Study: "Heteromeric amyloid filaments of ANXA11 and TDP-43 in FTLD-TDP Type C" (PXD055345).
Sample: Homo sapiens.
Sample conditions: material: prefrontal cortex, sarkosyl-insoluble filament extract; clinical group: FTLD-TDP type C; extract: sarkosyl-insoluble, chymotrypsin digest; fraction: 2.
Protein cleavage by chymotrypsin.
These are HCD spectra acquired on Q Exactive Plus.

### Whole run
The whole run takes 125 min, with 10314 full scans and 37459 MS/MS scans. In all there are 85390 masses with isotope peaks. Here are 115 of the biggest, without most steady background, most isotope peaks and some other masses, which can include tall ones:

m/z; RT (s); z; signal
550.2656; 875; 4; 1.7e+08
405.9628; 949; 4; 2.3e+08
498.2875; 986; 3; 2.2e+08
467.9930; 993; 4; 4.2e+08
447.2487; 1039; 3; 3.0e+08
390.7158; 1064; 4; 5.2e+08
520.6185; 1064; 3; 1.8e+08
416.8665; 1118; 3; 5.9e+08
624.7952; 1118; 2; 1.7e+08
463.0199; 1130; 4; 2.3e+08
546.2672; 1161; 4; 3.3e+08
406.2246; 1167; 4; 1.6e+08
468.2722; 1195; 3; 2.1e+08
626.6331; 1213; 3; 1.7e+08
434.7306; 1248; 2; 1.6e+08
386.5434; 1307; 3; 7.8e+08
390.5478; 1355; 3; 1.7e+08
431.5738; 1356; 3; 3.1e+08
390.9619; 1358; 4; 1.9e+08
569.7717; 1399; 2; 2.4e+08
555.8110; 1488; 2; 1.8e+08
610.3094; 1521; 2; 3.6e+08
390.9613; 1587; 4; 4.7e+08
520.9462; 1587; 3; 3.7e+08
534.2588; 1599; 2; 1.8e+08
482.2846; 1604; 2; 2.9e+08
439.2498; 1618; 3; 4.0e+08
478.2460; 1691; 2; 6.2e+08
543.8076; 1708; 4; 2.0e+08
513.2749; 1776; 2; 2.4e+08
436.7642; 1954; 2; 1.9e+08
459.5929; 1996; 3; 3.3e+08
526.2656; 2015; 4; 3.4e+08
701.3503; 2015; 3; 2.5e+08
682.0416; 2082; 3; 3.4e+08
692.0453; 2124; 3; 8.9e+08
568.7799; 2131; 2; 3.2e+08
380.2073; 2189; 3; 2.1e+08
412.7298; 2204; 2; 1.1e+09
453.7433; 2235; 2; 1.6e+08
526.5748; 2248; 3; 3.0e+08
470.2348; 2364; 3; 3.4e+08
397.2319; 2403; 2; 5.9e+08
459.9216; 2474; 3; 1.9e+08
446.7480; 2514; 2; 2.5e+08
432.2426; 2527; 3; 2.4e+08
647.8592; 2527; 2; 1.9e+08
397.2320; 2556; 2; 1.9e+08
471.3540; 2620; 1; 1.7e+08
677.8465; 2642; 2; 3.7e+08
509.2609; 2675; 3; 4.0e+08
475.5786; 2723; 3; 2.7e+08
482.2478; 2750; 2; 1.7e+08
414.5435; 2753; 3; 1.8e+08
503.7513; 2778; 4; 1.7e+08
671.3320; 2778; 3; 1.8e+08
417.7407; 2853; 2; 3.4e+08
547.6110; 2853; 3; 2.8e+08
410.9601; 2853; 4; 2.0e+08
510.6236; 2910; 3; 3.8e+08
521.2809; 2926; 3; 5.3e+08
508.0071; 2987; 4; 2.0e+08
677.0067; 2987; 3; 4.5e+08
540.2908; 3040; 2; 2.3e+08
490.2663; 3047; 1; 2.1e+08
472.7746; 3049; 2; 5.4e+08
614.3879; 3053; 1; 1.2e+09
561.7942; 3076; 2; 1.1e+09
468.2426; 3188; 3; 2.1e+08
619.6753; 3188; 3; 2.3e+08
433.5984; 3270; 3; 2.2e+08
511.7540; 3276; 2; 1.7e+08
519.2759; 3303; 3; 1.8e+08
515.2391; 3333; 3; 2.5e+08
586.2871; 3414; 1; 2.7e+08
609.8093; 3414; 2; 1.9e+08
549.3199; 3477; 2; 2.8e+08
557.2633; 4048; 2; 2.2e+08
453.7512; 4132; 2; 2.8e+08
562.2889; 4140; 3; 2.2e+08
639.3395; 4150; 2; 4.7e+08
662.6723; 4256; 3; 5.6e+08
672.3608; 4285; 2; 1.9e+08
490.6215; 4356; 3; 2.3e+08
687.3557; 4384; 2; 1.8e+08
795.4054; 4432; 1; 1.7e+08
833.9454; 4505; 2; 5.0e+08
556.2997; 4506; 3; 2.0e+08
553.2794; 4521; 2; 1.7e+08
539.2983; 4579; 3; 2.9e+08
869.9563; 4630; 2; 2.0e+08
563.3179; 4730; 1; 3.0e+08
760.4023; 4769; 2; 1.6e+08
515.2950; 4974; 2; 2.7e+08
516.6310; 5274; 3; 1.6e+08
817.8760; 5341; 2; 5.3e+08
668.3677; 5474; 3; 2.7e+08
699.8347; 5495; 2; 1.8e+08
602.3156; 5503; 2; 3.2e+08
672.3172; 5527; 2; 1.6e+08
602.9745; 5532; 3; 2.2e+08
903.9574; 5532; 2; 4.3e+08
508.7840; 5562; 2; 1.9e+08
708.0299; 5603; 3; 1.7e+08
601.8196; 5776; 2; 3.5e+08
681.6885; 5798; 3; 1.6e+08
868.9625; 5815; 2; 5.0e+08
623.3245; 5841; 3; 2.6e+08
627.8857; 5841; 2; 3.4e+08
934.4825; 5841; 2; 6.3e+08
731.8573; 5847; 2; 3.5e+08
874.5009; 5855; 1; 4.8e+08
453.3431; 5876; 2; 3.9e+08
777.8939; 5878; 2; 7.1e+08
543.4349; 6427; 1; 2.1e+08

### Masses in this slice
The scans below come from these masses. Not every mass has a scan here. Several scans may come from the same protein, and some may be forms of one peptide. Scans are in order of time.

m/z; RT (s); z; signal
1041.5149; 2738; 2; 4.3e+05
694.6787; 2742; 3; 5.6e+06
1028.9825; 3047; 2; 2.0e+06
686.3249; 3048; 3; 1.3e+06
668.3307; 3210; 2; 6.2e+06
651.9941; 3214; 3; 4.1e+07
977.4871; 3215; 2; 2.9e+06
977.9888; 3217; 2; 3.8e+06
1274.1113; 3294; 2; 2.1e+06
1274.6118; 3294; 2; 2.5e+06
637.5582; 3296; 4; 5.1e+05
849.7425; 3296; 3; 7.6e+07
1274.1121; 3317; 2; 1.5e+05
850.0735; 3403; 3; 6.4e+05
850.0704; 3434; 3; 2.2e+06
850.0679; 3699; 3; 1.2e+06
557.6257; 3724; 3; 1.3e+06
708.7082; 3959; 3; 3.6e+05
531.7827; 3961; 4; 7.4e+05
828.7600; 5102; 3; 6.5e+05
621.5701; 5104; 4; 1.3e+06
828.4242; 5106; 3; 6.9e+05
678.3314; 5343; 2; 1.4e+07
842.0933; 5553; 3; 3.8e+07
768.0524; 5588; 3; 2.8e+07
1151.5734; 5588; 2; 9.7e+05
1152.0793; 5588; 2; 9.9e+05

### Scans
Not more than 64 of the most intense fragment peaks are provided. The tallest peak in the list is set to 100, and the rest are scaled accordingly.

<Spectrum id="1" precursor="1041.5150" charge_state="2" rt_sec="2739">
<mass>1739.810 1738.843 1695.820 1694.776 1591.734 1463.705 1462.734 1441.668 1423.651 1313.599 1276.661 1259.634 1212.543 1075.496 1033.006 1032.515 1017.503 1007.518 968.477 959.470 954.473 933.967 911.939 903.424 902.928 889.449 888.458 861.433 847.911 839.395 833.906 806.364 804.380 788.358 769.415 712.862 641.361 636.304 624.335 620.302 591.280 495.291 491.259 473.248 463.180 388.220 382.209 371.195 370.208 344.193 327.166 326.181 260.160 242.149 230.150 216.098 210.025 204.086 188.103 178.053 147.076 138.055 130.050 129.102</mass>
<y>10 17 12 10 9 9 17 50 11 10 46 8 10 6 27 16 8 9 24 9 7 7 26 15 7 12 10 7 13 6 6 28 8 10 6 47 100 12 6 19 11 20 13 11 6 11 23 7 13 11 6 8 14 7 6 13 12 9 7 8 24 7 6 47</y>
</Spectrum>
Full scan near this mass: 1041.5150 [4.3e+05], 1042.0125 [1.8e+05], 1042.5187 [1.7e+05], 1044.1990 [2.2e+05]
Candidates:
#1 NTKFEGEPATHTQPGVQLQ [0.99]
Explained peaks: 641.361 y6, 1441.668 b13, 1276.661 y12, 806.364 b7, 1033.006 parent-NH3++, 911.939 b17++, 968.477 b18++, 147.076 y1, 382.209 internal QPGV, 495.291 internal PGVQL, 620.302 b5, 1462.734 y14, 1738.843 y16, 1032.515 parent-H2O++, 903.424 b8, 260.160 y2, 370.208 y3-H2O, 216.098 b2, 491.259 b4, 847.911 b16++, 636.304 internal PATHTQ, 388.220 y3, 1423.651 b13-H2O, 344.193 b3, 473.248 b4-H2O, 788.358 b7-H2O, 1313.599 b12, 1212.543 b11, 1007.518 y9, 959.470 b18-H2O++, 326.181 b3-H2O, 1259.634 y12-NH3, 933.967 y17++, 902.928 b17-H2O++, 188.103 a2, 371.195 y3-NH3, 242.149 y2-H2O, 1075.496 b10, 130.050 y1-NH3, 769.415 y7, 327.166 b3-NH3, 463.180 internal FEGE, 230.150 internal TK, 839.395 b16-NH3++, 624.335 y6-NH3

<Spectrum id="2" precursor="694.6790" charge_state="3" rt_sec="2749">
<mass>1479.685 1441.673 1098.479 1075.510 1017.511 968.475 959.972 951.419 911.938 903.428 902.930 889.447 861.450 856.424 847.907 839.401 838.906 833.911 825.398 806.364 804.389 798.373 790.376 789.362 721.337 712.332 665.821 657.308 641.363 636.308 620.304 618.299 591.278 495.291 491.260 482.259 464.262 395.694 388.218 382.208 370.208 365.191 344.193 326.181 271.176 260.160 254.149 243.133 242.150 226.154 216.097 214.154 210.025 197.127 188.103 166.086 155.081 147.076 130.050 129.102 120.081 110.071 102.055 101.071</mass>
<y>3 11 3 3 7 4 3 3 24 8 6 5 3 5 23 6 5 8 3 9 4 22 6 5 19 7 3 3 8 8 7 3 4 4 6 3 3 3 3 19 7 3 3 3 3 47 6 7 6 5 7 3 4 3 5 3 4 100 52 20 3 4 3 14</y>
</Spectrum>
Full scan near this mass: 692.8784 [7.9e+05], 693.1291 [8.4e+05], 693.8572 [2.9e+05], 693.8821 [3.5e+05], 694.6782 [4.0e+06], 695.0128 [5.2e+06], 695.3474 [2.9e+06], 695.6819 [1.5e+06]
The same neutral mass as scan 1, in a different charge state and at about the same time. The peaks in common include scan 1's b13, b16++, b17++, b18++, y1, y2, y3 and y6.
Candidates:
#1 NTKFEGEPATHTQPGVQLQ [0.99]
Explained peaks: 147.076 y1, 130.050 y1-NH3, 260.160 y2, 911.938 b17++, 847.907 b16++, 798.373 b15++, 382.208 internal QPGV, 721.337 b13++, 101.071 immonium Q, 1441.673 b13, 806.364 b7, 903.428 b17-H2O++ isotope, 641.363 y6, 636.308 internal PATHTQ, 712.332 b13-H2O++, 370.208 y3-H2O, 620.304 b5, 216.097 b2, 243.133 y2-NH3, 254.149 internal PGV, 491.260 b4, 839.401 b16-NH3++, 902.930 b17-H2O++, 242.150 y2-H2O, 188.103 a2, 838.906 b16-H2O++, 789.362 b15-H2O++, 495.291 internal PGVQL, 155.081 internal PG, 968.475 b18++, 110.071 immonium H, 120.081 immonium F, 657.308 b12++, 326.181 b3-H2O, 388.218 y3, 344.193 b3, 1075.510 b10, 102.055 immonium E, 959.972 b18-NH3++

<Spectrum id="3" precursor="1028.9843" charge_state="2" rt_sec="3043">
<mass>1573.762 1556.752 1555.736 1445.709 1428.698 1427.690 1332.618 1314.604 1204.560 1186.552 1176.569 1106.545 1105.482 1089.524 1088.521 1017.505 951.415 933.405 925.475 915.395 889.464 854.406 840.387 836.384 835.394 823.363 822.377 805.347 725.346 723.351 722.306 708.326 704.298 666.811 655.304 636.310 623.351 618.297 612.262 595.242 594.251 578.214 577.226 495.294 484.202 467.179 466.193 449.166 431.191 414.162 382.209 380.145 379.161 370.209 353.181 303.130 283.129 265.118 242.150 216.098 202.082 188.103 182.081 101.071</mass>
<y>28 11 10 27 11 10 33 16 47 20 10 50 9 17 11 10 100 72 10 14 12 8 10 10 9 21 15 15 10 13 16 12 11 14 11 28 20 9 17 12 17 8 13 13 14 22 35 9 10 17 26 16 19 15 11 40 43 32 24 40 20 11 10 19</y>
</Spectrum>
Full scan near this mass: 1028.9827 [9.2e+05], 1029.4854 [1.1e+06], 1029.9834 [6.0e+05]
Candidates:
#1 EGEPATHTQPGVQLQSNTY [0.99]
Explained peaks: 951.415 b9, 933.405 b9-H2O, 1106.545 y10, 1204.560 b12, 283.129 y2, 216.098 internal QS, 303.130 internal SNT, 466.193 b5-H2O, 1332.618 b13, 265.118 y2-H2O, 636.310 internal PATHTQ, 1573.762 b15, 1445.709 b14, 382.209 internal QPGV, 242.150 internal QL, 467.179 y4-NH3, 823.363 b8, 202.082 internal SN, 1186.552 b12-H2O, 623.351 internal PGVQLQ, 379.161 y3-H2O, 101.071 immonium Q, 612.262 y5, 1089.524 y10-NH3, 594.251 y5-H2O, 1314.604 b13-H2O, 380.145 y3-NH3, 722.306 b7, 805.347 b8-H2O, 822.377 b16-NH3++, 370.209 internal QLQ, 666.811 b13++, 484.202 b5, 723.351 b14++, 495.294 internal PGVQL, 595.242 y5-NH3, 708.326 y6-NH3, 1556.752 b15-H2O isotope, 704.298 b7-H2O, 188.103 internal QS-CO, 1428.698 b14-H2O isotope, 431.191 internal QSNT, 182.081 y1, 836.384 y7-NH3, 725.346 y6, 1427.690 b14-H2O, 1555.736 b15-H2O, 1176.569 a12, 1105.482 b11, 835.394 y7-H2O

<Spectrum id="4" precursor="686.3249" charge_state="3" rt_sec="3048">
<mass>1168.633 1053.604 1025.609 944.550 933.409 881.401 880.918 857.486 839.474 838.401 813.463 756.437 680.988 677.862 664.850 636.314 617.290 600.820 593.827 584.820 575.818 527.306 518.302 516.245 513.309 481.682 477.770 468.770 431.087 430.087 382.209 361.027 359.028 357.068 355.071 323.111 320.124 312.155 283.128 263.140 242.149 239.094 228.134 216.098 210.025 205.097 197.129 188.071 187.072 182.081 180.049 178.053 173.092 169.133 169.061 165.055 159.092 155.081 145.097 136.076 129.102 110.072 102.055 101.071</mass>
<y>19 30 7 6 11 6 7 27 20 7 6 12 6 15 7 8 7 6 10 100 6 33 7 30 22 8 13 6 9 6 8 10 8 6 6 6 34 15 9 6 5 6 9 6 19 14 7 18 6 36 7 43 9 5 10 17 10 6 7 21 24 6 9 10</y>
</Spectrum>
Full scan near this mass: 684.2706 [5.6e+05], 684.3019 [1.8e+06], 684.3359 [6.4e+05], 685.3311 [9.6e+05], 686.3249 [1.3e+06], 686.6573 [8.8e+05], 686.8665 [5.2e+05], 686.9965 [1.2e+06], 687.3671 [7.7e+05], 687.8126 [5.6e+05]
Candidates:
#1 EGEPATHTQPGVQLQSNTY [0.60]
Explained peaks: 182.081 y1, 136.076 immonium Y, 933.409 b9-H2O, 169.061 b2-H2O, 101.071 immonium Q, 102.055 a1, 283.128 y2, 187.072 b2, 110.072 immonium H

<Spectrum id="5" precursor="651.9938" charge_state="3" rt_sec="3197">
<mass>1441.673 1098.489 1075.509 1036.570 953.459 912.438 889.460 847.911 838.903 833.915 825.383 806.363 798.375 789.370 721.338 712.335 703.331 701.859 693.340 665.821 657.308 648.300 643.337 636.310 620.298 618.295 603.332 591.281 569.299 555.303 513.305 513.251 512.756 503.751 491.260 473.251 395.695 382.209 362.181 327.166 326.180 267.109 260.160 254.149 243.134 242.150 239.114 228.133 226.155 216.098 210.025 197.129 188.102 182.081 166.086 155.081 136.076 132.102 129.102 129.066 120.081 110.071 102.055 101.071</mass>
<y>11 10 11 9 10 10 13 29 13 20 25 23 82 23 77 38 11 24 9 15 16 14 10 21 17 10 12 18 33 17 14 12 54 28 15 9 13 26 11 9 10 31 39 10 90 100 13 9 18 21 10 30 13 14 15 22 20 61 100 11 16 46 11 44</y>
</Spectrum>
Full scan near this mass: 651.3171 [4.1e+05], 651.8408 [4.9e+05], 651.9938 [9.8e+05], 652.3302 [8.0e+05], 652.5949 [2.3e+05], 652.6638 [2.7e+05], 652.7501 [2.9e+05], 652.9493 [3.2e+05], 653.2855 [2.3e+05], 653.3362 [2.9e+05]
Against scan 2, this peptide measures about 128.06 Da lighter. Recurring here: that scan's b5, b7, b10, b12++, b13, b13++, b15++ and b16++. Shifted by that mass: scan 2's y2 to 132.102 (y1 here), y3 to 260.160 (y2 here), y6 to 513.305 (y5 here).
Candidates:
#1 NTKFEGEPATHTQPGVQL [0.99]
Explained peaks: 242.150 y2-H2O, 243.134 y2-NH3, 798.375 b15++, 721.338 b13++, 132.102 y1, 110.071 immonium H, 101.071 immonium Q, 260.160 y2, 712.335 b13-H2O++, 847.911 b16++, 382.209 internal QPGV, 789.370 b15-H2O++, 806.363 b7, 155.081 internal PG, 216.098 b2, 636.310 internal PATHTQ, 620.298 b5, 120.081 immonium F, 657.308 b12++, 491.260 b4, 513.305 y5, 648.300 b12-H2O++, 188.102 a2, 838.903 b16-H2O++, 239.114 internal TH, 102.055 immonium E, 1075.509 b10, 1441.673 b13, 254.149 internal PGV, 326.180 b3-H2O, 473.251 b4-H2O, 228.133 internal VQ, 327.166 b3-NH3

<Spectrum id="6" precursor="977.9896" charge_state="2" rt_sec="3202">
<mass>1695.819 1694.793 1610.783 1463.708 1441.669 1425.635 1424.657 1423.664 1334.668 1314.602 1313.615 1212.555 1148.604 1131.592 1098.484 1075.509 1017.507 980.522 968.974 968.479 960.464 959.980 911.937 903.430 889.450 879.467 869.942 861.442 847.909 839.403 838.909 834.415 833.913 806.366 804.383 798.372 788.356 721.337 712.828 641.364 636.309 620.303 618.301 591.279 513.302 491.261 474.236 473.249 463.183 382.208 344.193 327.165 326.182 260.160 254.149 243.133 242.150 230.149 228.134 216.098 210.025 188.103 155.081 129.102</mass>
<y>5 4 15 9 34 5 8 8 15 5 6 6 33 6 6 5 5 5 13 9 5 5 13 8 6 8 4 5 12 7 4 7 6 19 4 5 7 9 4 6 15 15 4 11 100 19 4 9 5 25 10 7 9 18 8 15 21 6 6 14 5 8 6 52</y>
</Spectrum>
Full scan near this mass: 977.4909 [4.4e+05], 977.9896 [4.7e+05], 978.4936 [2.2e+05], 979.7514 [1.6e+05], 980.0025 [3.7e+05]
Candidates:
#1 NTKFEGEPATHTQPGVQL selected as M+1 [0.99]
Explained peaks: 513.302 y5, 1441.669 b13, 1148.604 y11, 382.208 internal QPGV, 242.150 y2-H2O, 491.261 b4, 806.366 b7, 260.160 y2, 243.133 y2-NH3, 620.303 b5, 636.309 internal PATHTQ, 1334.668 y13, 1610.783 y15, 216.098 b2, 911.937 b17++, 968.974 parent-NH3++, 847.909 b16++, 344.193 b3, 473.249 b4-H2O, 721.337 b13++, 326.182 b3-H2O, 1463.708 y14, 968.479 parent-H2O++, 188.103 a2, 1424.657 b13-NH3, 1423.664 b13-H2O, 879.467 y8, 254.149 internal PGV, 788.356 b7-H2O, 327.165 b3-NH3, 839.403 b16-NH3++, 1313.615 b12, 1212.555 b11, 230.149 internal TK, 155.081 internal PG, 228.134 internal VQ, 641.364 y6, 980.522 y9, 798.372 b15++, 463.183 internal FEGE, 1075.509 b10, 869.942 y16++, 838.909 b16-H2O++, 474.236 b4-NH3, 712.828 b13-NH3++

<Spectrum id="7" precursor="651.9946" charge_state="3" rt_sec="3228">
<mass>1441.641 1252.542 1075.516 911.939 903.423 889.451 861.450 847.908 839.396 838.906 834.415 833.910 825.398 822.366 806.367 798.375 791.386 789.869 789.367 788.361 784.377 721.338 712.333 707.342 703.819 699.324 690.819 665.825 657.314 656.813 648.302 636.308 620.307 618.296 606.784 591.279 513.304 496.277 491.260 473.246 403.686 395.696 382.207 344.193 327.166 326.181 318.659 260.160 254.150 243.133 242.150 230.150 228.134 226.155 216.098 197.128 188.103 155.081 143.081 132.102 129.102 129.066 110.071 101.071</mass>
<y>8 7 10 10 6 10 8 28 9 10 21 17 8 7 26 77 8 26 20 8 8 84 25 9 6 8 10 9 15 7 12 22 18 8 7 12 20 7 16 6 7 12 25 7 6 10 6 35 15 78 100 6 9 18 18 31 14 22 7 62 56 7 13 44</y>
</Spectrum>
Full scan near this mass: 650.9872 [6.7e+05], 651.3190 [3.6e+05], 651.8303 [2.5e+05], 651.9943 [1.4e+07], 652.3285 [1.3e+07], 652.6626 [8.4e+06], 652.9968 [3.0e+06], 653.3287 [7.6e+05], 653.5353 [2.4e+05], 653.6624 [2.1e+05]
The same precursor as scan 5. Shared peaks include that scan's b10, b12++, b13++, b15++, b16++, y1, y2 and y5.
Candidates:
#1 NTKFEGEPATHTQPGVQL [0.99]
Explained peaks: 242.150 y2-H2O, 721.338 b13++, 243.133 y2-NH3, 798.375 b15++, 132.102 y1, 101.071 immonium Q, 260.160 y2, 847.908 b16++, 789.869 b15-NH3++, 806.367 b7, 712.333 b13-H2O++, 382.207 internal QPGV, 636.308 internal PATHTQ, 155.081 internal PG, 513.304 y5, 789.367 b15-H2O++, 216.098 b2, 620.307 b5, 491.260 b4, 657.314 b12++, 254.150 internal PGV, 188.103 a2, 110.071 immonium H, 648.302 b12-H2O++, 838.906 b16-H2O++, 1075.516 b10, 326.181 b3-H2O, 911.939 b17++, 228.134 internal VQ, 839.396 b16-NH3++, 861.450 y8-H2O, 788.361 b7-H2O, 344.193 b3, 496.277 y5-NH3, 606.784 b11++, 403.686 b7++, 903.423 b8, 230.150 internal TK, 327.166 b3-NH3, 473.246 b4-H2O

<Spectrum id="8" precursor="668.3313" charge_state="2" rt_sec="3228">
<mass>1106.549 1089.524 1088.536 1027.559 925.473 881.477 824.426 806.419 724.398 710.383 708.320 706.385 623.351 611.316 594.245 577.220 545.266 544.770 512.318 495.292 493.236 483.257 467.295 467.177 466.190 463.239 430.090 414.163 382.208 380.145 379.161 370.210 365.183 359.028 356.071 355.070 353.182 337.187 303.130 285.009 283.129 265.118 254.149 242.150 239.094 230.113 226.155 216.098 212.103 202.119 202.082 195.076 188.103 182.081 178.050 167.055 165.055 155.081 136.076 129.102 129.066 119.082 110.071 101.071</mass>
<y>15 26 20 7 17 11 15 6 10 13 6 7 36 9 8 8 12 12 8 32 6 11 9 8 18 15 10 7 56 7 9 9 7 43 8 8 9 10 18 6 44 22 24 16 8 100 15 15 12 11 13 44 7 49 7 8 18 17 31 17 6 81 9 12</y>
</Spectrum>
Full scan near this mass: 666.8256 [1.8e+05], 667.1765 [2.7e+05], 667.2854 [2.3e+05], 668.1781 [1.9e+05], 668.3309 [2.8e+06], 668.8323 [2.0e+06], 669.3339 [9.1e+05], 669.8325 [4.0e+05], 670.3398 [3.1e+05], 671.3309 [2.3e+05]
Compared with scan 3, the neutral mass is about 721.31 Da lighter. Shared peaks include scan 3's y1, y2 and y10. Moved by the same mass: that scan's b9 to 230.113 (b2 here), b12 to 483.257 (b5 here), b13 to 611.316 (b6 here), b14 to 724.398 (b7 here).
Candidates:
#1 TQPGVQLQSNTY [0.99]
Explained peaks: 230.113 b2, 382.208 internal QPGV, 182.081 y1, 283.129 y2, 623.351 internal PGVQLQ, 495.292 internal PGVQL, 136.076 immonium Y, 1089.524 y10-NH3, 254.149 internal PGV, 265.118 y2-H2O, 1088.536 y10-H2O, 466.190 y4-H2O, 303.130 internal SNT, 1106.549 y10, 101.071 immonium Q, 212.103 b2-H2O, 483.257 b5, 202.119 a2, 724.398 b7, 611.316 b6, 370.210 internal QLQ, 379.161 y3-H2O, 467.177 y4-NH3, 706.385 b7-H2O, 380.145 y3-NH3, 708.320 y6-NH3

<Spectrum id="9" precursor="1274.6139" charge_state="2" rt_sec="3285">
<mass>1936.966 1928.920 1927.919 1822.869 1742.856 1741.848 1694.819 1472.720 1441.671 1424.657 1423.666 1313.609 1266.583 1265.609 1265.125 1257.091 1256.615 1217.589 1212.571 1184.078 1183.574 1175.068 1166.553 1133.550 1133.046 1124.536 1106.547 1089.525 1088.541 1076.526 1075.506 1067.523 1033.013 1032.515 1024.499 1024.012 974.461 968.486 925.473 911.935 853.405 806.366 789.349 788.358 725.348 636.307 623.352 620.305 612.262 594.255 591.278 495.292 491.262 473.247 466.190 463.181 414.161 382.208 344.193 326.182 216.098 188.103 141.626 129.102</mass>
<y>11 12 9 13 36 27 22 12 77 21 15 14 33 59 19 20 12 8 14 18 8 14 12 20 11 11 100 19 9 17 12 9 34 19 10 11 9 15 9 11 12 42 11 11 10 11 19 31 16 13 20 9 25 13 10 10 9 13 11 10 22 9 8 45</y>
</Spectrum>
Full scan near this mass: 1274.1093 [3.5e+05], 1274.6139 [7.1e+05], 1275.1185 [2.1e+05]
Candidates:
#1 NTKFEGEPATHTQPGVQLQSNTY selected as M+1 [0.99]
Explained peaks: 1106.547 y10, 1441.671 b13, 1265.609 parent-NH3++, 806.366 b7, 1742.856 y16 isotope, 1033.013 b19++ isotope, 620.305 b5, 1741.848 y16, 491.262 b4, 216.098 b2, 1694.819 b16, 1424.657 b13-NH3, 1133.550 b21++ isotope, 623.352 internal PGVQLQ, 1032.515 b19++, 1089.525 y10-NH3, 1184.078 b22++ isotope, 612.262 y5, 1423.666 b13-H2O, 968.486 b18++, 1212.571 b11, 1175.068 b22-NH3++, 1313.609 b12, 382.208 internal QPGV, 1822.869 b17, 473.247 b4-H2O, 594.255 y5-H2O, 853.405 y7, 1075.506 b10, 1928.920 y18 isotope, 1472.720 y13, 1166.553 y21++, 1124.536 b21-NH3++, 789.349 b7-NH3, 1133.046 b21++, 788.358 b7-H2O, 636.307 internal PATHTQ, 344.193 b3, 911.935 b17++, 725.348 y6, 326.182 b3-H2O, 466.190 y4-H2O, 463.181 internal FEGE, 495.292 internal PGVQL, 1088.541 y10-H2O, 1927.919 y18, 188.103 a2, 974.461 b9, 1067.523 b20-NH3++, 1183.574 b22++, 1217.589 y11-NH3

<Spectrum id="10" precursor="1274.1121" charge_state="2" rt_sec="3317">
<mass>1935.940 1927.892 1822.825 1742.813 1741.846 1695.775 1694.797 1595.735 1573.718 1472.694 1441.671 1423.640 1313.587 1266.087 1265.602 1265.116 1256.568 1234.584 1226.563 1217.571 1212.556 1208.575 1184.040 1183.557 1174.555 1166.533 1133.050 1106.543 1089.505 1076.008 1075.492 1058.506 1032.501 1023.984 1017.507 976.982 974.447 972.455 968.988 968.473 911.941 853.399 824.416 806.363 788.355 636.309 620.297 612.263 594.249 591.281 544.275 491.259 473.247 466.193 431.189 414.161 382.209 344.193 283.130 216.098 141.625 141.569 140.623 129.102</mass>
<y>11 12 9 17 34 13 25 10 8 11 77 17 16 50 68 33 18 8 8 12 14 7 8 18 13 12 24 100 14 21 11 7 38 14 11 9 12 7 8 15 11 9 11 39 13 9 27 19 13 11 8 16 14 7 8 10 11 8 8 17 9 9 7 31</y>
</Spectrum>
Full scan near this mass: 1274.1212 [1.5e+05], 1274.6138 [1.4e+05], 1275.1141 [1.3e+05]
Compared with scan 1, this peptide measures about 465.19 Da heavier. The peaks in common include that scan's b5, b7, b10, b11, b12, b13, b17++ and b18++. Moved by the same mass: that scan's y1 to 612.263 (y5 here), y3 to 853.399 (y7 here), y6 to 1106.543 (y10 here), y7 to 1234.584 (y11 here), y9 to 1472.694 (y13 here).
Candidates:
#1 NTKFEGEPATHTQPGVQLQSNTY [0.99]
Explained peaks: 1106.543 y10, 1441.671 b13, 1265.602 parent-NH3++, 806.363 b7, 1032.501 b19++, 1741.846 y16, 1265.116 parent-H2O++, 620.297 b5, 1694.797 b16, 1133.050 b21++, 1076.008 b20++, 612.263 y5, 1183.557 b22++, 1423.640 b13-H2O, 216.098 b2, 1313.587 b12, 491.259 b4, 968.473 b18++, 1089.505 y10-NH3, 1212.556 b11, 473.247 b4-H2O, 1023.984 b19-NH3++, 788.355 b7-H2O, 594.249 y5-H2O, 1174.555 b22-H2O++, 1927.892 y18, 1217.571 y11-NH3, 1166.533 y21++, 974.447 b9, 382.209 internal QPGV, 911.941 b17++, 1472.694 y13, 1075.492 b10, 1935.940 b18, 1595.735 b15, 1822.825 b17, 853.399 y7, 636.309 internal PATHTQ, 1573.718 y14, 344.193 b3, 1234.584 y11, 283.130 y2, 466.193 y4-H2O, 1208.575 y22-NH3++

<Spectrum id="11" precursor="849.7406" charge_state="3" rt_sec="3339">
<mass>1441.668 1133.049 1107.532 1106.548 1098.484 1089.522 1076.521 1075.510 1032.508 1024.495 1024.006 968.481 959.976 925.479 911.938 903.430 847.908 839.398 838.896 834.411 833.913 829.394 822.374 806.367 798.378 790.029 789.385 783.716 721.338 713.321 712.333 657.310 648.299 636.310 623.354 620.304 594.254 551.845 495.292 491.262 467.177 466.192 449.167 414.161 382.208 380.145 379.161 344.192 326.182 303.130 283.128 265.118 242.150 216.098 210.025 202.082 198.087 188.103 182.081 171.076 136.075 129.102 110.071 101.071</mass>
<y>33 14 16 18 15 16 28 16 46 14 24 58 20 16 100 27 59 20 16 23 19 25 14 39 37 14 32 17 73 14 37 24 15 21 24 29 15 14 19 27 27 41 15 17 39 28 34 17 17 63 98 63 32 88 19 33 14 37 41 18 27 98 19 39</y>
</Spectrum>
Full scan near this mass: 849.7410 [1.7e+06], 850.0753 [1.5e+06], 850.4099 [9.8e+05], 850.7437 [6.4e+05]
Same neutral mass as scan 10, at another charge and at about the same time. The peaks in common include scan 10's b10, b13, b17++, b18++, b19++, b21++, y2 and y10.
Candidates:
#1 NTKFEGEPATHTQPGVQLQSNTY [0.99]
Explained peaks: 911.938 b17++, 283.128 y2, 216.098 b2, 721.338 b13++, 303.130 internal SNT, 265.118 y2-H2O, 847.908 b16++, 968.481 b18++, 1032.508 b19++, 182.081 y1, 466.192 y4-H2O, 382.208 internal QPGV, 101.071 immonium Q, 806.367 b7, 798.378 b15++, 712.333 b13-H2O++, 188.103 a2, 379.161 y3-H2O, 1441.668 b13, 202.082 internal SN, 242.150 internal QL, 620.304 b5, 380.145 y3-NH3, 491.262 b4, 136.075 immonium Y, 467.177 y4-NH3, 623.354 internal PGVQLQ, 1024.006 b19-NH3++, 657.310 b12++, 636.310 internal PATHTQ, 959.976 b18-NH3++, 839.398 b16-NH3++, 110.071 immonium H, 495.292 internal PGVQL, 1106.548 y10, 344.192 b3, 326.182 b3-H2O, 1089.522 y10-NH3, 838.896 b16-H2O++, 1075.510 b10, 594.254 y5-H2O, 648.299 b12-H2O++, 198.087 b2-H2O, 1133.049 b21++

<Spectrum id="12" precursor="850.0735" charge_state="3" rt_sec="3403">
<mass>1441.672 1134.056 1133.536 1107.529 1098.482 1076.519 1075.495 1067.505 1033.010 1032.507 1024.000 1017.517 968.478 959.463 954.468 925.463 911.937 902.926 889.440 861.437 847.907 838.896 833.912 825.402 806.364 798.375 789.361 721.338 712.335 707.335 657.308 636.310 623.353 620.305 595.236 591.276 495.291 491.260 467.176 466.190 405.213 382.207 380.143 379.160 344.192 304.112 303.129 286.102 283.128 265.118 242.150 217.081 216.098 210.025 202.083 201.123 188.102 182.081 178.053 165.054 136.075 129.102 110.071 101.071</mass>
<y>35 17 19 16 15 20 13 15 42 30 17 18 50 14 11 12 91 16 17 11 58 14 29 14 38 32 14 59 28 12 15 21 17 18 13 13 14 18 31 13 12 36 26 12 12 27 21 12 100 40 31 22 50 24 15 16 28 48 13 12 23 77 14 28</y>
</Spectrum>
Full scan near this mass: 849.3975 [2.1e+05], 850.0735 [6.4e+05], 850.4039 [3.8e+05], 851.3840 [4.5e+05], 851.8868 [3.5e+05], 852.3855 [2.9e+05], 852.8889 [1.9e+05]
Relative to scan 10, the neutral mass is about 0.99 Da heavier. The peaks in common include that scan's b4, b5, b7, b10, b13, b17++, b18++ and y2. Shifted by that mass, divided by the ion's charge: scan 10's b19++ to 1033.010, b20++ to 1076.519, b21++ to 1133.536, y10 to 1107.529.
Candidates:
#1 NTKFEGEPATHTQPGVQLQ[+0.9840]SNTY [0.70]
#2 NTKFEGEPATHTQPGVQLQSN[+0.9840]TY [0.15]
#3 NTKFEGEPATHTQPGVQLQSNTY selected as M+1 [0.15]
Explained peaks, taking the likeliest candidate: 283.128 y2, 911.937 b17++, 721.338 b13++, 847.907 b16++, 968.478 b18++, 216.098 b2, 182.081 y1, 1033.010 b19++, 265.118 y2-H2O, 806.364 b7, 382.207 internal QPGV, 1441.672 b13, 798.375 b15++, 242.150 internal QL, 467.176 y4-NH3, 188.102 a2, 712.335 b13-H2O++, 101.071 immonium Q, 380.143 y3-NH3, 136.075 immonium Y, 217.081 internal Q[+0.9840]S, 303.129 internal SNT, 636.310 internal PATHTQ, 1076.519 b20++, 1133.536 b21++, 620.305 b5, 491.260 b4, 1024.000 b19-H2O++, 1107.529 y10, 902.926 b17-H2O++, 202.083 internal SN, 657.308 b12++, 1067.505 b20-H2O++, 495.291 internal PGVQL, 838.896 b16-H2O++, 110.071 immonium H, 466.190 y4-H2O, 595.236 y5-H2O, 1075.495 b10, 405.213 internal KFE, 379.160 y3-H2O, 344.192 b3

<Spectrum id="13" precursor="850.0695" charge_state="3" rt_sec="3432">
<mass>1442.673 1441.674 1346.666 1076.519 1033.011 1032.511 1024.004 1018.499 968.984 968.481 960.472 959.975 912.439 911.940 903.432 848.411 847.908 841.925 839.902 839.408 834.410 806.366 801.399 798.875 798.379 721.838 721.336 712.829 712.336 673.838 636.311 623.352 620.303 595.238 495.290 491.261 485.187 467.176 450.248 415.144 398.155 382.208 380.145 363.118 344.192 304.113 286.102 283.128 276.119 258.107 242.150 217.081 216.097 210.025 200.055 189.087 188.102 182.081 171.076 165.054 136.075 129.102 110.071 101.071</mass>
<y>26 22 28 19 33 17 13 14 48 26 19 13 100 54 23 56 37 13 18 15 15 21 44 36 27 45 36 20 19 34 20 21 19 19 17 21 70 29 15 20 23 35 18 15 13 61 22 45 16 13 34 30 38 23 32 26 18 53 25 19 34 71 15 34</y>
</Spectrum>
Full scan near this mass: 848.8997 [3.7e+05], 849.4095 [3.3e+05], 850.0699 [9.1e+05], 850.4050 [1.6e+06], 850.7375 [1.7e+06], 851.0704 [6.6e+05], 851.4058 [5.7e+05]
Against scan 10, this peptide measures about 0.98 Da heavier. Recurring here: that scan's b4, b5, b7, b13, b17++, b18++, b19++ and y2.
Candidates:
#1 NTKFEGEPATHTQPGVQLQSN[+0.9840]TY [0.95]
Explained peaks: 912.439 b17++ isotope, 485.187 y4, 304.113 internal SN[+0.9840]T, 848.411 b16++ isotope, 911.940 b17++, 182.081 y1, 968.984 b18++ isotope, 721.838 b13++ isotope, 283.128 y2, 216.097 b2, 847.908 b16++, 721.336 b13++, 798.875 b15++ isotope, 382.208 internal QPGV, 136.075 immonium Y, 242.150 internal QL, 101.071 immonium Q, 1033.011 b19++ isotope, 217.081 internal N[+0.9840]T, 467.176 y4-H2O, 798.379 b15++, 968.481 b18++, 1442.673 b13 isotope, 189.087 internal N[+0.9840]T-CO, 398.155 y3, 286.102 internal SN[+0.9840]T-H2O, 1441.674 b13, 806.366 b7, 623.352 internal PGVQLQ, 491.261 b4, 712.829 b13-NH3++, 636.311 internal PATHTQ, 960.472 b18-NH3++ isotope, 620.303 b5, 712.336 b13-H2O++, 595.238 y5-H2O, 188.102 a2, 380.145 y3-H2O, 495.290 internal PGVQL, 1032.511 b19++, 110.071 immonium H, 1024.004 b19-NH3++, 344.192 b3, 959.975 b18-NH3++

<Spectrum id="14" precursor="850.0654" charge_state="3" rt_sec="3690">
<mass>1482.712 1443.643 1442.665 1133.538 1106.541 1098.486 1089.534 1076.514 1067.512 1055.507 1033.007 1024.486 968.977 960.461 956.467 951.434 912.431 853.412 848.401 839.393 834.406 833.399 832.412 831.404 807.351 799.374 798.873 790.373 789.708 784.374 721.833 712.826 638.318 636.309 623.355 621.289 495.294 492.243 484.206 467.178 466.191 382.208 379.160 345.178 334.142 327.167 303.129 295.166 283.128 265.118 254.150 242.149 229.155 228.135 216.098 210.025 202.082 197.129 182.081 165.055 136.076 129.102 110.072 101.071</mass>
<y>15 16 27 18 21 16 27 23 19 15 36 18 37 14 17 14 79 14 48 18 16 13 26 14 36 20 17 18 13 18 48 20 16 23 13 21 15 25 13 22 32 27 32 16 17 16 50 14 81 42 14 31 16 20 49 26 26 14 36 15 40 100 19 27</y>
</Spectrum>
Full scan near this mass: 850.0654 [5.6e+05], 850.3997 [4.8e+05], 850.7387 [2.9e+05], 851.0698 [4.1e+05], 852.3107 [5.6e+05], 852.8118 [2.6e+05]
Against scan 10, this peptide measures about 0.96 Da heavier. The peaks in common include scan 10's y2, y7 and y10. Shifted by that mass, divided by the ion's charge: that scan's b13 to 1442.665, b17++ to 912.431, b18++ to 968.977, b19++ to 1033.007, b20++ to 1076.514.
Candidates:
#1 N[+0.9840]TKFEGEPATHTQPGVQLQSNTY [0.95]
Explained peaks: 283.128 y2, 912.431 b17++, 303.129 internal SNT, 216.098 internal QS, 848.401 b16++, 721.833 b13++, 265.118 y2-H2O, 136.076 immonium Y, 968.977 b18++, 1033.007 b19++, 182.081 y1, 807.351 b7, 466.191 y4-H2O, 379.160 y3-H2O, 242.149 internal QL, 382.208 internal QPGV, 1442.665 b13, 101.071 immonium Q, 1089.534 y10-NH3, 202.082 internal SN, 492.243 b4, 1076.514 b20++, 636.309 internal PATHTQ, 467.178 y4-NH3, 621.289 b5, 1106.541 y10, 228.135 internal VQ, 799.374 b15++ isotope, 712.826 b13-H2O++, 110.072 immonium H, 1067.512 b20-H2O++, 1024.486 b19-NH3++, 839.393 b16-H2O++, 1133.538 b21++, 798.873 b15++, 334.142 internal FEG, 345.178 b3, 327.167 b3-H2O, 495.294 internal PGVQL, 960.461 b18-NH3++, 254.150 internal PGV, 853.412 y7, 484.206 y4, 623.355 internal PGVQLQ

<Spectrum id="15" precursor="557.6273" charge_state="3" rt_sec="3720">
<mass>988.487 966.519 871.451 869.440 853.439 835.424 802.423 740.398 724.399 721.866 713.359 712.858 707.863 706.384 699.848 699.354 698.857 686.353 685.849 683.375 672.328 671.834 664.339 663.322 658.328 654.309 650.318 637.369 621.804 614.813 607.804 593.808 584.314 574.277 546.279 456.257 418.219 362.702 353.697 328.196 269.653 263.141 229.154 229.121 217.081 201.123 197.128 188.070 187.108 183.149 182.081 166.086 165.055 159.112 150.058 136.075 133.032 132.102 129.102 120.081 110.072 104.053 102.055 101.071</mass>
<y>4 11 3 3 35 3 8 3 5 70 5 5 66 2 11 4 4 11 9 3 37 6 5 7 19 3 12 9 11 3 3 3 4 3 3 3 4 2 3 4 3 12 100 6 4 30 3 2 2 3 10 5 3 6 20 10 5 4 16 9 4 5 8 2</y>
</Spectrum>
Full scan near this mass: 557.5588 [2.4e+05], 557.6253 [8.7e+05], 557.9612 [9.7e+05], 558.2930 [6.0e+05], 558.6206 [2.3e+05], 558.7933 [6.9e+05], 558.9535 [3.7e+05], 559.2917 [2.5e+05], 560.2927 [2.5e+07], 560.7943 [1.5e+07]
Candidates:
#1 DIARQVGEGC[+57.0215]RTVPL [0.99]
Explained peaks: 229.154 y2, 721.866 b13++, 672.328 b12++, 201.123 a2, 621.804 b11++, 686.353 y12++, 102.055 immonium E, 802.423 y7, 663.322 b12-H2O++, 229.121 b2, 713.359 b13-NH3++, 712.858 b13-H2O++, 584.314 b5, 132.102 y1, 988.487 y9, 869.440 b8, 683.375 b6, 456.257 b4, 740.398 b7, 197.128 internal VP, 101.071 immonium Q

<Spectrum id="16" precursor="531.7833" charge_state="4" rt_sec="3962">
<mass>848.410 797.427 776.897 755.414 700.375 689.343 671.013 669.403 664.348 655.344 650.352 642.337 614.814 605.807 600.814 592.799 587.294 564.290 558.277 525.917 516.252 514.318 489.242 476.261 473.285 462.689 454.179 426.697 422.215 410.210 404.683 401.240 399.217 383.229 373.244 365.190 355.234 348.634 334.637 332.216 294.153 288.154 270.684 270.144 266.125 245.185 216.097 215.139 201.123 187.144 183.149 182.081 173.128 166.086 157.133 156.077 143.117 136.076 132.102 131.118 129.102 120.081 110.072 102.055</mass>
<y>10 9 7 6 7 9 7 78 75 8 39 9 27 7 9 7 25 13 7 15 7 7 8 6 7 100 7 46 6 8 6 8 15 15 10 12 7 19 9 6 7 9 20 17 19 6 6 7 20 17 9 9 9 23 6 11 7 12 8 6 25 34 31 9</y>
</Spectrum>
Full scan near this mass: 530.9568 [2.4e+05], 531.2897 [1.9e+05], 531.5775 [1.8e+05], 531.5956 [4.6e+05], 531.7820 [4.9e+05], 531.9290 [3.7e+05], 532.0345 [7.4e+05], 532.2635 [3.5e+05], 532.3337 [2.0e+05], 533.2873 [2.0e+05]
Candidates:
#1 IARQVGEGC[+57.0215]RTVPLAGHVGF [0.90]
Explained peaks: 664.348 b12++, 120.081 immonium F, 110.072 immonium H, 614.814 b11++, 587.294 y6, 166.086 y1, 266.125 internal AGH, 399.217 y8++, 564.290 b10++, 365.190 internal AGHV, 797.427 y8, 102.055 immonium E, 410.210 b11+++, 655.344 b12-H2O++, 700.375 y7, 671.013 y19+++, 605.807 b11-H2O++, 516.252 y5, 294.153 y6++, 476.261 internal PLAGH, 157.133 a2

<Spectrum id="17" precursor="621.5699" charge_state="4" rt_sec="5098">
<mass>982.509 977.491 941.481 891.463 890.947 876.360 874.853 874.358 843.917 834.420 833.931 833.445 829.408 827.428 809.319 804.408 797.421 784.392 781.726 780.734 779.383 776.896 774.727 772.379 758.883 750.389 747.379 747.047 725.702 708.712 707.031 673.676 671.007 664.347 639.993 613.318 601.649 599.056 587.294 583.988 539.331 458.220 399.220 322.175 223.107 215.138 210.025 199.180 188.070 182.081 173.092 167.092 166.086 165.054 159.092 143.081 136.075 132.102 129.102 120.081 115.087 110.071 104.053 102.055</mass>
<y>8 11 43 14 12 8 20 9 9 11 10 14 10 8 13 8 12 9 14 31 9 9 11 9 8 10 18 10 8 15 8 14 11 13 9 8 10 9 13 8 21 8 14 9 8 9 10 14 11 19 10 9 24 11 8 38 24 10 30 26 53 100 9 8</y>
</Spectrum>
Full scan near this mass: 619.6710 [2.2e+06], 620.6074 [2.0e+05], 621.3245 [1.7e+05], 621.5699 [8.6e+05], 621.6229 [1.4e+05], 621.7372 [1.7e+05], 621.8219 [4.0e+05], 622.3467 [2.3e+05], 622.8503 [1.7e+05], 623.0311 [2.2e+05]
Candidates:
#1 AATDIARQVGEGC[+57.0215]RTVPLAGHVGF selected as M+1 [0.95]
Explained peaks: 110.071 immonium H, 115.087 a2, 143.081 b2, 780.734 y22+++, 120.081 immonium F, 166.086 y1, 747.379 y21+++ isotope, 708.712 y20+++, 399.220 y8++, 587.294 y6, 797.421 y8, 671.007 y19+++, 834.420 b16-H2O++, 750.389 y14++, 747.047 y21+++, 173.092 internal AT, 322.175 y3, 804.408 y23+++, 102.055 immonium E, 223.107 y2, 827.428 b8

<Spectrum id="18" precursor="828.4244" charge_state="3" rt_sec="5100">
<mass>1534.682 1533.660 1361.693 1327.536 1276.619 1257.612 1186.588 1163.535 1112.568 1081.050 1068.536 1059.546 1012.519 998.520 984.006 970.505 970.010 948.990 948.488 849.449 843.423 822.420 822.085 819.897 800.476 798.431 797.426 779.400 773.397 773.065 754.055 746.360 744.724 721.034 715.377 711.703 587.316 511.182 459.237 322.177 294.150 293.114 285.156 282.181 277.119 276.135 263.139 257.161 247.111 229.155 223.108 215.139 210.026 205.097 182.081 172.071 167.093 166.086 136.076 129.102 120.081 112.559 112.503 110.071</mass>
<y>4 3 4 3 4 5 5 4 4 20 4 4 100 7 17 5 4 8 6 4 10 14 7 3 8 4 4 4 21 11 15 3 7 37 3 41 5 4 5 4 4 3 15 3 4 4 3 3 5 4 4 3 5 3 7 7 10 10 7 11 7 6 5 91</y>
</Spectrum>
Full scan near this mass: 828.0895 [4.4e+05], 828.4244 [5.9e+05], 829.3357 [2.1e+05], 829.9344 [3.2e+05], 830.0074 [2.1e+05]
Candidates:
#1 AATDIARQVGEGC[+57.0215]RTVPLAGHVGF selected as M+1 [0.90]
Explained peaks: 1012.519 b20++, 110.071 immonium H, 1081.050 b21++, 984.006 b19++, 285.156 internal QVG, 822.420 parent-NH3+++, 166.086 y1, 843.423 b16++, 948.990 b18++ isotope, 822.085 parent-H2O+++, 120.081 immonium F, 948.488 b18++, 970.505 y18++, 459.237 y4, 798.431 y8 isotope, 797.426 y8, 223.108 y2, 294.150 y6++, 322.177 y3, 1112.568 b11, 205.097 y2-H2O, 819.897 y16-NH3++, 282.181 internal PLA

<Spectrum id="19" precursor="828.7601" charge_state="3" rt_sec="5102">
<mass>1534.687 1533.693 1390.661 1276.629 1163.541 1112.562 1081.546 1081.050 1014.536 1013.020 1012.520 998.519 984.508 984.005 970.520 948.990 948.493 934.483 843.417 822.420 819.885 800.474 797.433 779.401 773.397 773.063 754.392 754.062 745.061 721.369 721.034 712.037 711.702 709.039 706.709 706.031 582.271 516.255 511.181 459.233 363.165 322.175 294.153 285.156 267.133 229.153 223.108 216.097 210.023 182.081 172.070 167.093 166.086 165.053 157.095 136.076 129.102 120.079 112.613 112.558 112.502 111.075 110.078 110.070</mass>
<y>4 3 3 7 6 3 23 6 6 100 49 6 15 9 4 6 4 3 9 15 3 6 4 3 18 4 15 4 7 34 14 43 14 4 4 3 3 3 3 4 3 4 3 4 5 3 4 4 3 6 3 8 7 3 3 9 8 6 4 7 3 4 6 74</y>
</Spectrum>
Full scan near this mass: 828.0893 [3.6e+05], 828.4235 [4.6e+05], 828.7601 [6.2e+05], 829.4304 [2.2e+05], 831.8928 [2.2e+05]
Candidates:
#1 AATDIARQVGEGC[+57.0215]RTVPLAGHVGF selected as M+2 [0.90]
Explained peaks: 1013.020 b20++ isotope, 110.070 immonium H, 1012.520 b20++, 1081.546 b21++ isotope, 984.508 b19++ isotope, 822.420 parent-NH3+++, 843.417 b16++, 984.005 b19++, 166.086 y1, 120.079 immonium F, 1081.050 b21++, 948.990 b18++ isotope, 322.175 y3, 111.075 immonium H isotope, 948.493 b18++, 285.156 internal QVG, 223.108 y2, 797.433 y8, 459.233 y4, 516.255 y5, 294.153 y6++, 1112.562 b11

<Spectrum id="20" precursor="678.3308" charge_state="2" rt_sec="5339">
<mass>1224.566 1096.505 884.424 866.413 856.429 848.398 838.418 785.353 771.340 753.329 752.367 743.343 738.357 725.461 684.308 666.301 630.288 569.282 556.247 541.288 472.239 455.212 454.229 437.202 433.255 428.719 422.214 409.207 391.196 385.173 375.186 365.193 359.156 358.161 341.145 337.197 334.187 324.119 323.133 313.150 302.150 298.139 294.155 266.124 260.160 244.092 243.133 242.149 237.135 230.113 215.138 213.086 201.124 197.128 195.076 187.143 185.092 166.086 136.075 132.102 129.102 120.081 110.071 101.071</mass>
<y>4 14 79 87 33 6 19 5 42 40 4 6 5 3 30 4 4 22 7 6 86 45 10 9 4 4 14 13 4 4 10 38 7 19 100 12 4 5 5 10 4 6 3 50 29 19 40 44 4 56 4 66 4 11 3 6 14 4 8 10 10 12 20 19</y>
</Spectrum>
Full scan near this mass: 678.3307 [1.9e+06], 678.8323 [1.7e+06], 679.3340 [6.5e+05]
Candidates:
#1 AGHVGFDSLPDQL [0.99]
Explained peaks: 341.145 internal PDQ, 866.413 b9-H2O, 472.239 y4, 884.424 b9, 213.086 internal PD, 266.124 b3, 455.212 y4-NH3, 242.149 y2-H2O, 771.340 b8, 753.329 b8-H2O, 243.133 y2-NH3, 365.193 b4, 856.429 a9, 684.308 b7, 260.160 y2, 569.282 b6, 110.071 immonium H, 101.071 a2, 358.161 y3-NH3, 244.092 internal DQ, 422.214 b5, 185.092 internal PD-CO, 1096.505 b11, 337.197 a4, 120.081 immonium F, 132.102 y1, 375.186 y3, 454.229 y4-H2O, 541.288 a6, 743.343 a8, 237.135 internal HV, 666.301 b7-H2O, 1224.566 b12, 201.124 internal SL, 294.155 internal GHV

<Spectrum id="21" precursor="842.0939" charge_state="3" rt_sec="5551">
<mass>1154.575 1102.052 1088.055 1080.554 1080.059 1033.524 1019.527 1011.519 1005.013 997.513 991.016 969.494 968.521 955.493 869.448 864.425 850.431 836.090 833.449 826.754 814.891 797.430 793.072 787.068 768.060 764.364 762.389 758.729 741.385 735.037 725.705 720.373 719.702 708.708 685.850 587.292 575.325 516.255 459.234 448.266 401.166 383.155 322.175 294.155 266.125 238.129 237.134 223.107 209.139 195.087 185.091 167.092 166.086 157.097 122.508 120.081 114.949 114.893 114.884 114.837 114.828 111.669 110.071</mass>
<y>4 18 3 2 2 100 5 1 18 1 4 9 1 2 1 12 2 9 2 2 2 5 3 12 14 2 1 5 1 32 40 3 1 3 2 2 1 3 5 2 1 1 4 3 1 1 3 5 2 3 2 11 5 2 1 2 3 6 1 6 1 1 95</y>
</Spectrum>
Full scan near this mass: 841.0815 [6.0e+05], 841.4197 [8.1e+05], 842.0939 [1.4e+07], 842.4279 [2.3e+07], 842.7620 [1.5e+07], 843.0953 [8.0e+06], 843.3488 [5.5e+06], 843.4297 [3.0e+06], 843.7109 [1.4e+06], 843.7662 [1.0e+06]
Relative to scan 16, this peptide measures about 400.16 Da heavier. Shared peaks include that scan's y1, y5, y6 and y8. Moved by the same mass, divided by the ion's charge: that scan's b10++ to 764.364 (b14++ here), b11++ to 814.891 (b15++ here), b12++ to 864.425 (b16++ here).
Candidates:
#1 [+42.0106]-AATDIARQVGEGC[+57.0215]RTVPLAGHVGF [0.99]
Explained peaks: 1033.524 b20++, 110.071 immonium H, 1102.052 b21++, 1005.013 b19++, 864.425 b16++, 167.092 internal GH-CO, 969.494 b18++, 836.090 parent-H2O+++, 223.107 y2, 459.234 y4, 166.086 y1, 797.430 y8, 322.175 y3, 1154.575 b11, 237.134 internal HV, 516.255 y5, 195.087 internal GH, 294.155 internal GHV, 157.097 a2, 685.850 y13++, 587.292 y6, 814.891 b15++, 185.091 b2, 120.081 immonium F, 209.139 internal HV-CO, 764.364 b14++, 266.125 internal AGH, 575.325 internal PLAGHV, 401.166 b4, 741.385 b7, 968.521 b9, 383.155 b4-H2O, 869.448 b8

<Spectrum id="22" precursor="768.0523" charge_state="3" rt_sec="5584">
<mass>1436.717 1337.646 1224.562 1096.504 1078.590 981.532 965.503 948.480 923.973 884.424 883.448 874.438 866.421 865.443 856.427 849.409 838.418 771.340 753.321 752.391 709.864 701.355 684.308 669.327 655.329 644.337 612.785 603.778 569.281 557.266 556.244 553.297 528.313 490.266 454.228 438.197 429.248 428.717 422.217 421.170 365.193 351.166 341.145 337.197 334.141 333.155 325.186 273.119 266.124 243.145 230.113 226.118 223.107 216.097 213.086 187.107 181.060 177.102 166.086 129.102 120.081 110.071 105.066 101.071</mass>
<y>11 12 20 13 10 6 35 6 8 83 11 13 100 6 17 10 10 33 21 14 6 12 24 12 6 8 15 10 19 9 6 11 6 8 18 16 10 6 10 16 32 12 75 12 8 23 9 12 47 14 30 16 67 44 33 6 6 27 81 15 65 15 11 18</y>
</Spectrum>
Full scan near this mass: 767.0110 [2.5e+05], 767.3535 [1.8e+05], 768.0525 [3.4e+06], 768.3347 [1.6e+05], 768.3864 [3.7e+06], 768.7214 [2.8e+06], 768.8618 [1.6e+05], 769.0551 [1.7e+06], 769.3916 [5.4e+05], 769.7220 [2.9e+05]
Against scan 20, the neutral mass is about 946.49 Da heavier. Recurring here: scan 20's b4, b5, b6, b7, b8, b9, b11 and b12. Moved by the same mass: scan 20's y1 to 1078.590 (y10 here).
Candidates:
#1 AGHVGFDSLPDQLVNKSVSQGF [0.99]
Explained peaks: 884.424 b9, 166.086 y1, 341.145 internal PDQ, 223.107 y2, 120.081 immonium F, 266.124 b3, 216.097 internal SQ, 965.503 y9, 771.340 b8, 213.086 internal PD, 365.193 b4, 684.308 b7, 333.155 y3-H2O, 1224.562 b12, 569.281 b6, 454.228 internal LPDQ, 101.071 a2, 856.427 a9, 421.170 y4-NH3, 438.197 y4, 612.785 b12++, 110.071 immonium H, 752.391 y7, 243.145 internal NK, 1096.504 b11, 874.438 b17-H2O++, 337.197 a4, 351.166 y3, 669.327 b13++, 273.119 internal SQG, 1337.646 b13, 701.355 y13-NH3++, 883.448 b17++, 1436.717 b14, 553.297 internal PDQLV, 603.778 b12-H2O++, 429.248 internal VNKS, 422.217 b5, 849.409 y8-NH3, 1078.590 y10, 923.973 b18-H2O++, 334.141 y3-NH3, 948.480 y9-NH3, 187.107 internal SV, 709.864 y13++

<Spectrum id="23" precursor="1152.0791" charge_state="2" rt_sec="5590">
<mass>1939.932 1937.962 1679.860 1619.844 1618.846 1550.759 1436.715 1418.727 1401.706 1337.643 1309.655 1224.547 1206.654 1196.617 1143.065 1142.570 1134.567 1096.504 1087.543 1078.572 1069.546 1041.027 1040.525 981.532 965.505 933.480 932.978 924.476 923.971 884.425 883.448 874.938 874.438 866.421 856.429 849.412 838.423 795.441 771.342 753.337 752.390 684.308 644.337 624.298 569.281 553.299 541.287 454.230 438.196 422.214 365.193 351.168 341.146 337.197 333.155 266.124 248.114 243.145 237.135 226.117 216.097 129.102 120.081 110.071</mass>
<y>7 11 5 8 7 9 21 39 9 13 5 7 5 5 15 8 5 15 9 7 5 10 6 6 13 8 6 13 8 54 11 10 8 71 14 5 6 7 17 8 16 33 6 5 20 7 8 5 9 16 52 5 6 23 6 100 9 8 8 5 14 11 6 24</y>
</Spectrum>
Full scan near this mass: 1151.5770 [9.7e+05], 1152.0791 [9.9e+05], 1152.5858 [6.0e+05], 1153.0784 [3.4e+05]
Candidates:
#1 AGHVGFDSLPDQLVNKSVSQGF selected as M+1 [0.99]
Explained peaks: 266.124 b3, 884.425 b9, 365.193 b4, 1418.727 y13, 684.308 b7, 110.071 immonium H, 337.197 a4, 1436.715 b14, 569.281 b6, 771.342 b8, 752.390 y7, 422.214 b5, 1143.065 parent-NH3++, 1096.504 b11, 856.429 a9, 216.097 internal SQ, 1337.643 b13, 924.476 b18-NH3++, 965.505 y9, 883.448 b17++, 1937.962 y18, 1041.027 b20++ isotope, 874.938 b17-NH3++, 1550.759 b15, 1401.706 y13-NH3, 438.196 y4, 248.114 b3-H2O, 1087.543 y20++, 541.287 a6, 237.135 internal HV, 243.145 internal NK, 874.438 b17-H2O++, 933.480 b18++ isotope, 1619.844 y15 isotope, 1142.570 parent-H2O++, 923.971 b18-H2O++, 753.337 b8-H2O, 1618.846 y15, 553.299 internal PDQLV, 1040.525 b20++, 932.978 b18++, 333.155 y3-H2O, 341.146 internal PDQ, 120.081 immonium F, 1206.654 y11, 849.412 y8-NH3, 624.298 y6, 454.230 internal LPDQ, 1309.655 a13, 351.168 y3

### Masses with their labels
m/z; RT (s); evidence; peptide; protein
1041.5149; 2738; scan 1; NTKFEGEPATHTQPGVQLQ; SEPTIN6
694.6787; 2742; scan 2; NTKFEGEPATHTQPGVQLQ; SEPTIN6
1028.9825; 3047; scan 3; EGEPATHTQPGVQLQSNTY; SEPTIN6
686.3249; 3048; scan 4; EGEPATHTQPGVQLQSNTY (uncertain); SEPTIN6, if the peptide is right
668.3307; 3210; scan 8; TQPGVQLQSNTY; SEPTIN6
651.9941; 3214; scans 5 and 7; NTKFEGEPATHTQPGVQL; SEPTIN6
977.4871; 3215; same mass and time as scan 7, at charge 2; NTKFEGEPATHTQPGVQL; SEPTIN6
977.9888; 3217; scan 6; NTKFEGEPATHTQPGVQL selected as M+1; SEPTIN6
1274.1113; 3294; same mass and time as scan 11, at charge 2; NTKFEGEPATHTQPGVQLQSNTY; SEPTIN6
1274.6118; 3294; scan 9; NTKFEGEPATHTQPGVQLQSNTY selected as M+1; SEPTIN6
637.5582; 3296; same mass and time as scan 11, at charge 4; NTKFEGEPATHTQPGVQLQSNTY; SEPTIN6
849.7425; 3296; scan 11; NTKFEGEPATHTQPGVQLQSNTY; SEPTIN6
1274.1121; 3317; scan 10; NTKFEGEPATHTQPGVQLQSNTY; SEPTIN6
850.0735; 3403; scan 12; NTKFEGEPATHTQPGVQLQ[+0.9840]SNTY (modification uncertain); SEPTIN6
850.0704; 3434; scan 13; NTKFEGEPATHTQPGVQLQSN[+0.9840]TY; SEPTIN6
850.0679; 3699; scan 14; N[+0.9840]TKFEGEPATHTQPGVQLQSNTY; SEPTIN6
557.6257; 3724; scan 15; DIARQVGEGC[+57.0215]RTVPL; SEPTIN6
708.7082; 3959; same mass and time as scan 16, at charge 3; IARQVGEGC[+57.0215]RTVPLAGHVGF; SEPTIN6
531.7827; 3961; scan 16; IARQVGEGC[+57.0215]RTVPLAGHVGF; SEPTIN6
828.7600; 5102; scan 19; AATDIARQVGEGC[+57.0215]RTVPLAGHVGF selected as M+2; SEPTIN6
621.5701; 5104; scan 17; AATDIARQVGEGC[+57.0215]RTVPLAGHVGF selected as M+1; SEPTIN6
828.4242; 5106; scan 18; AATDIARQVGEGC[+57.0215]RTVPLAGHVGF selected as M+1; SEPTIN6
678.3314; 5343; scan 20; AGHVGFDSLPDQL; SEPTIN6
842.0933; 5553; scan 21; [+42.0106]-AATDIARQVGEGC[+57.0215]RTVPLAGHVGF; SEPTIN6
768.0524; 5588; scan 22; AGHVGFDSLPDQLVNKSVSQGF; SEPTIN6
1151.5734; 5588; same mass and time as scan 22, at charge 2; AGHVGFDSLPDQLVNKSVSQGF; SEPTIN6
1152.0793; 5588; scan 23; AGHVGFDSLPDQLVNKSVSQGF selected as M+1; SEPTIN6

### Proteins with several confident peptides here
- Scans 1, 2, 3, 5, 6, 7, 8, 9, 10, 11, 12, 13, 14, 15, 16, 17, 18, 19, 20, 21, 22 and 23: 10 peptides of Septin-6 (SEPTIN6, Q14141). These scans cover residues 2-41 and 64-86 of its 434 residues. Scan 4 may belong here too.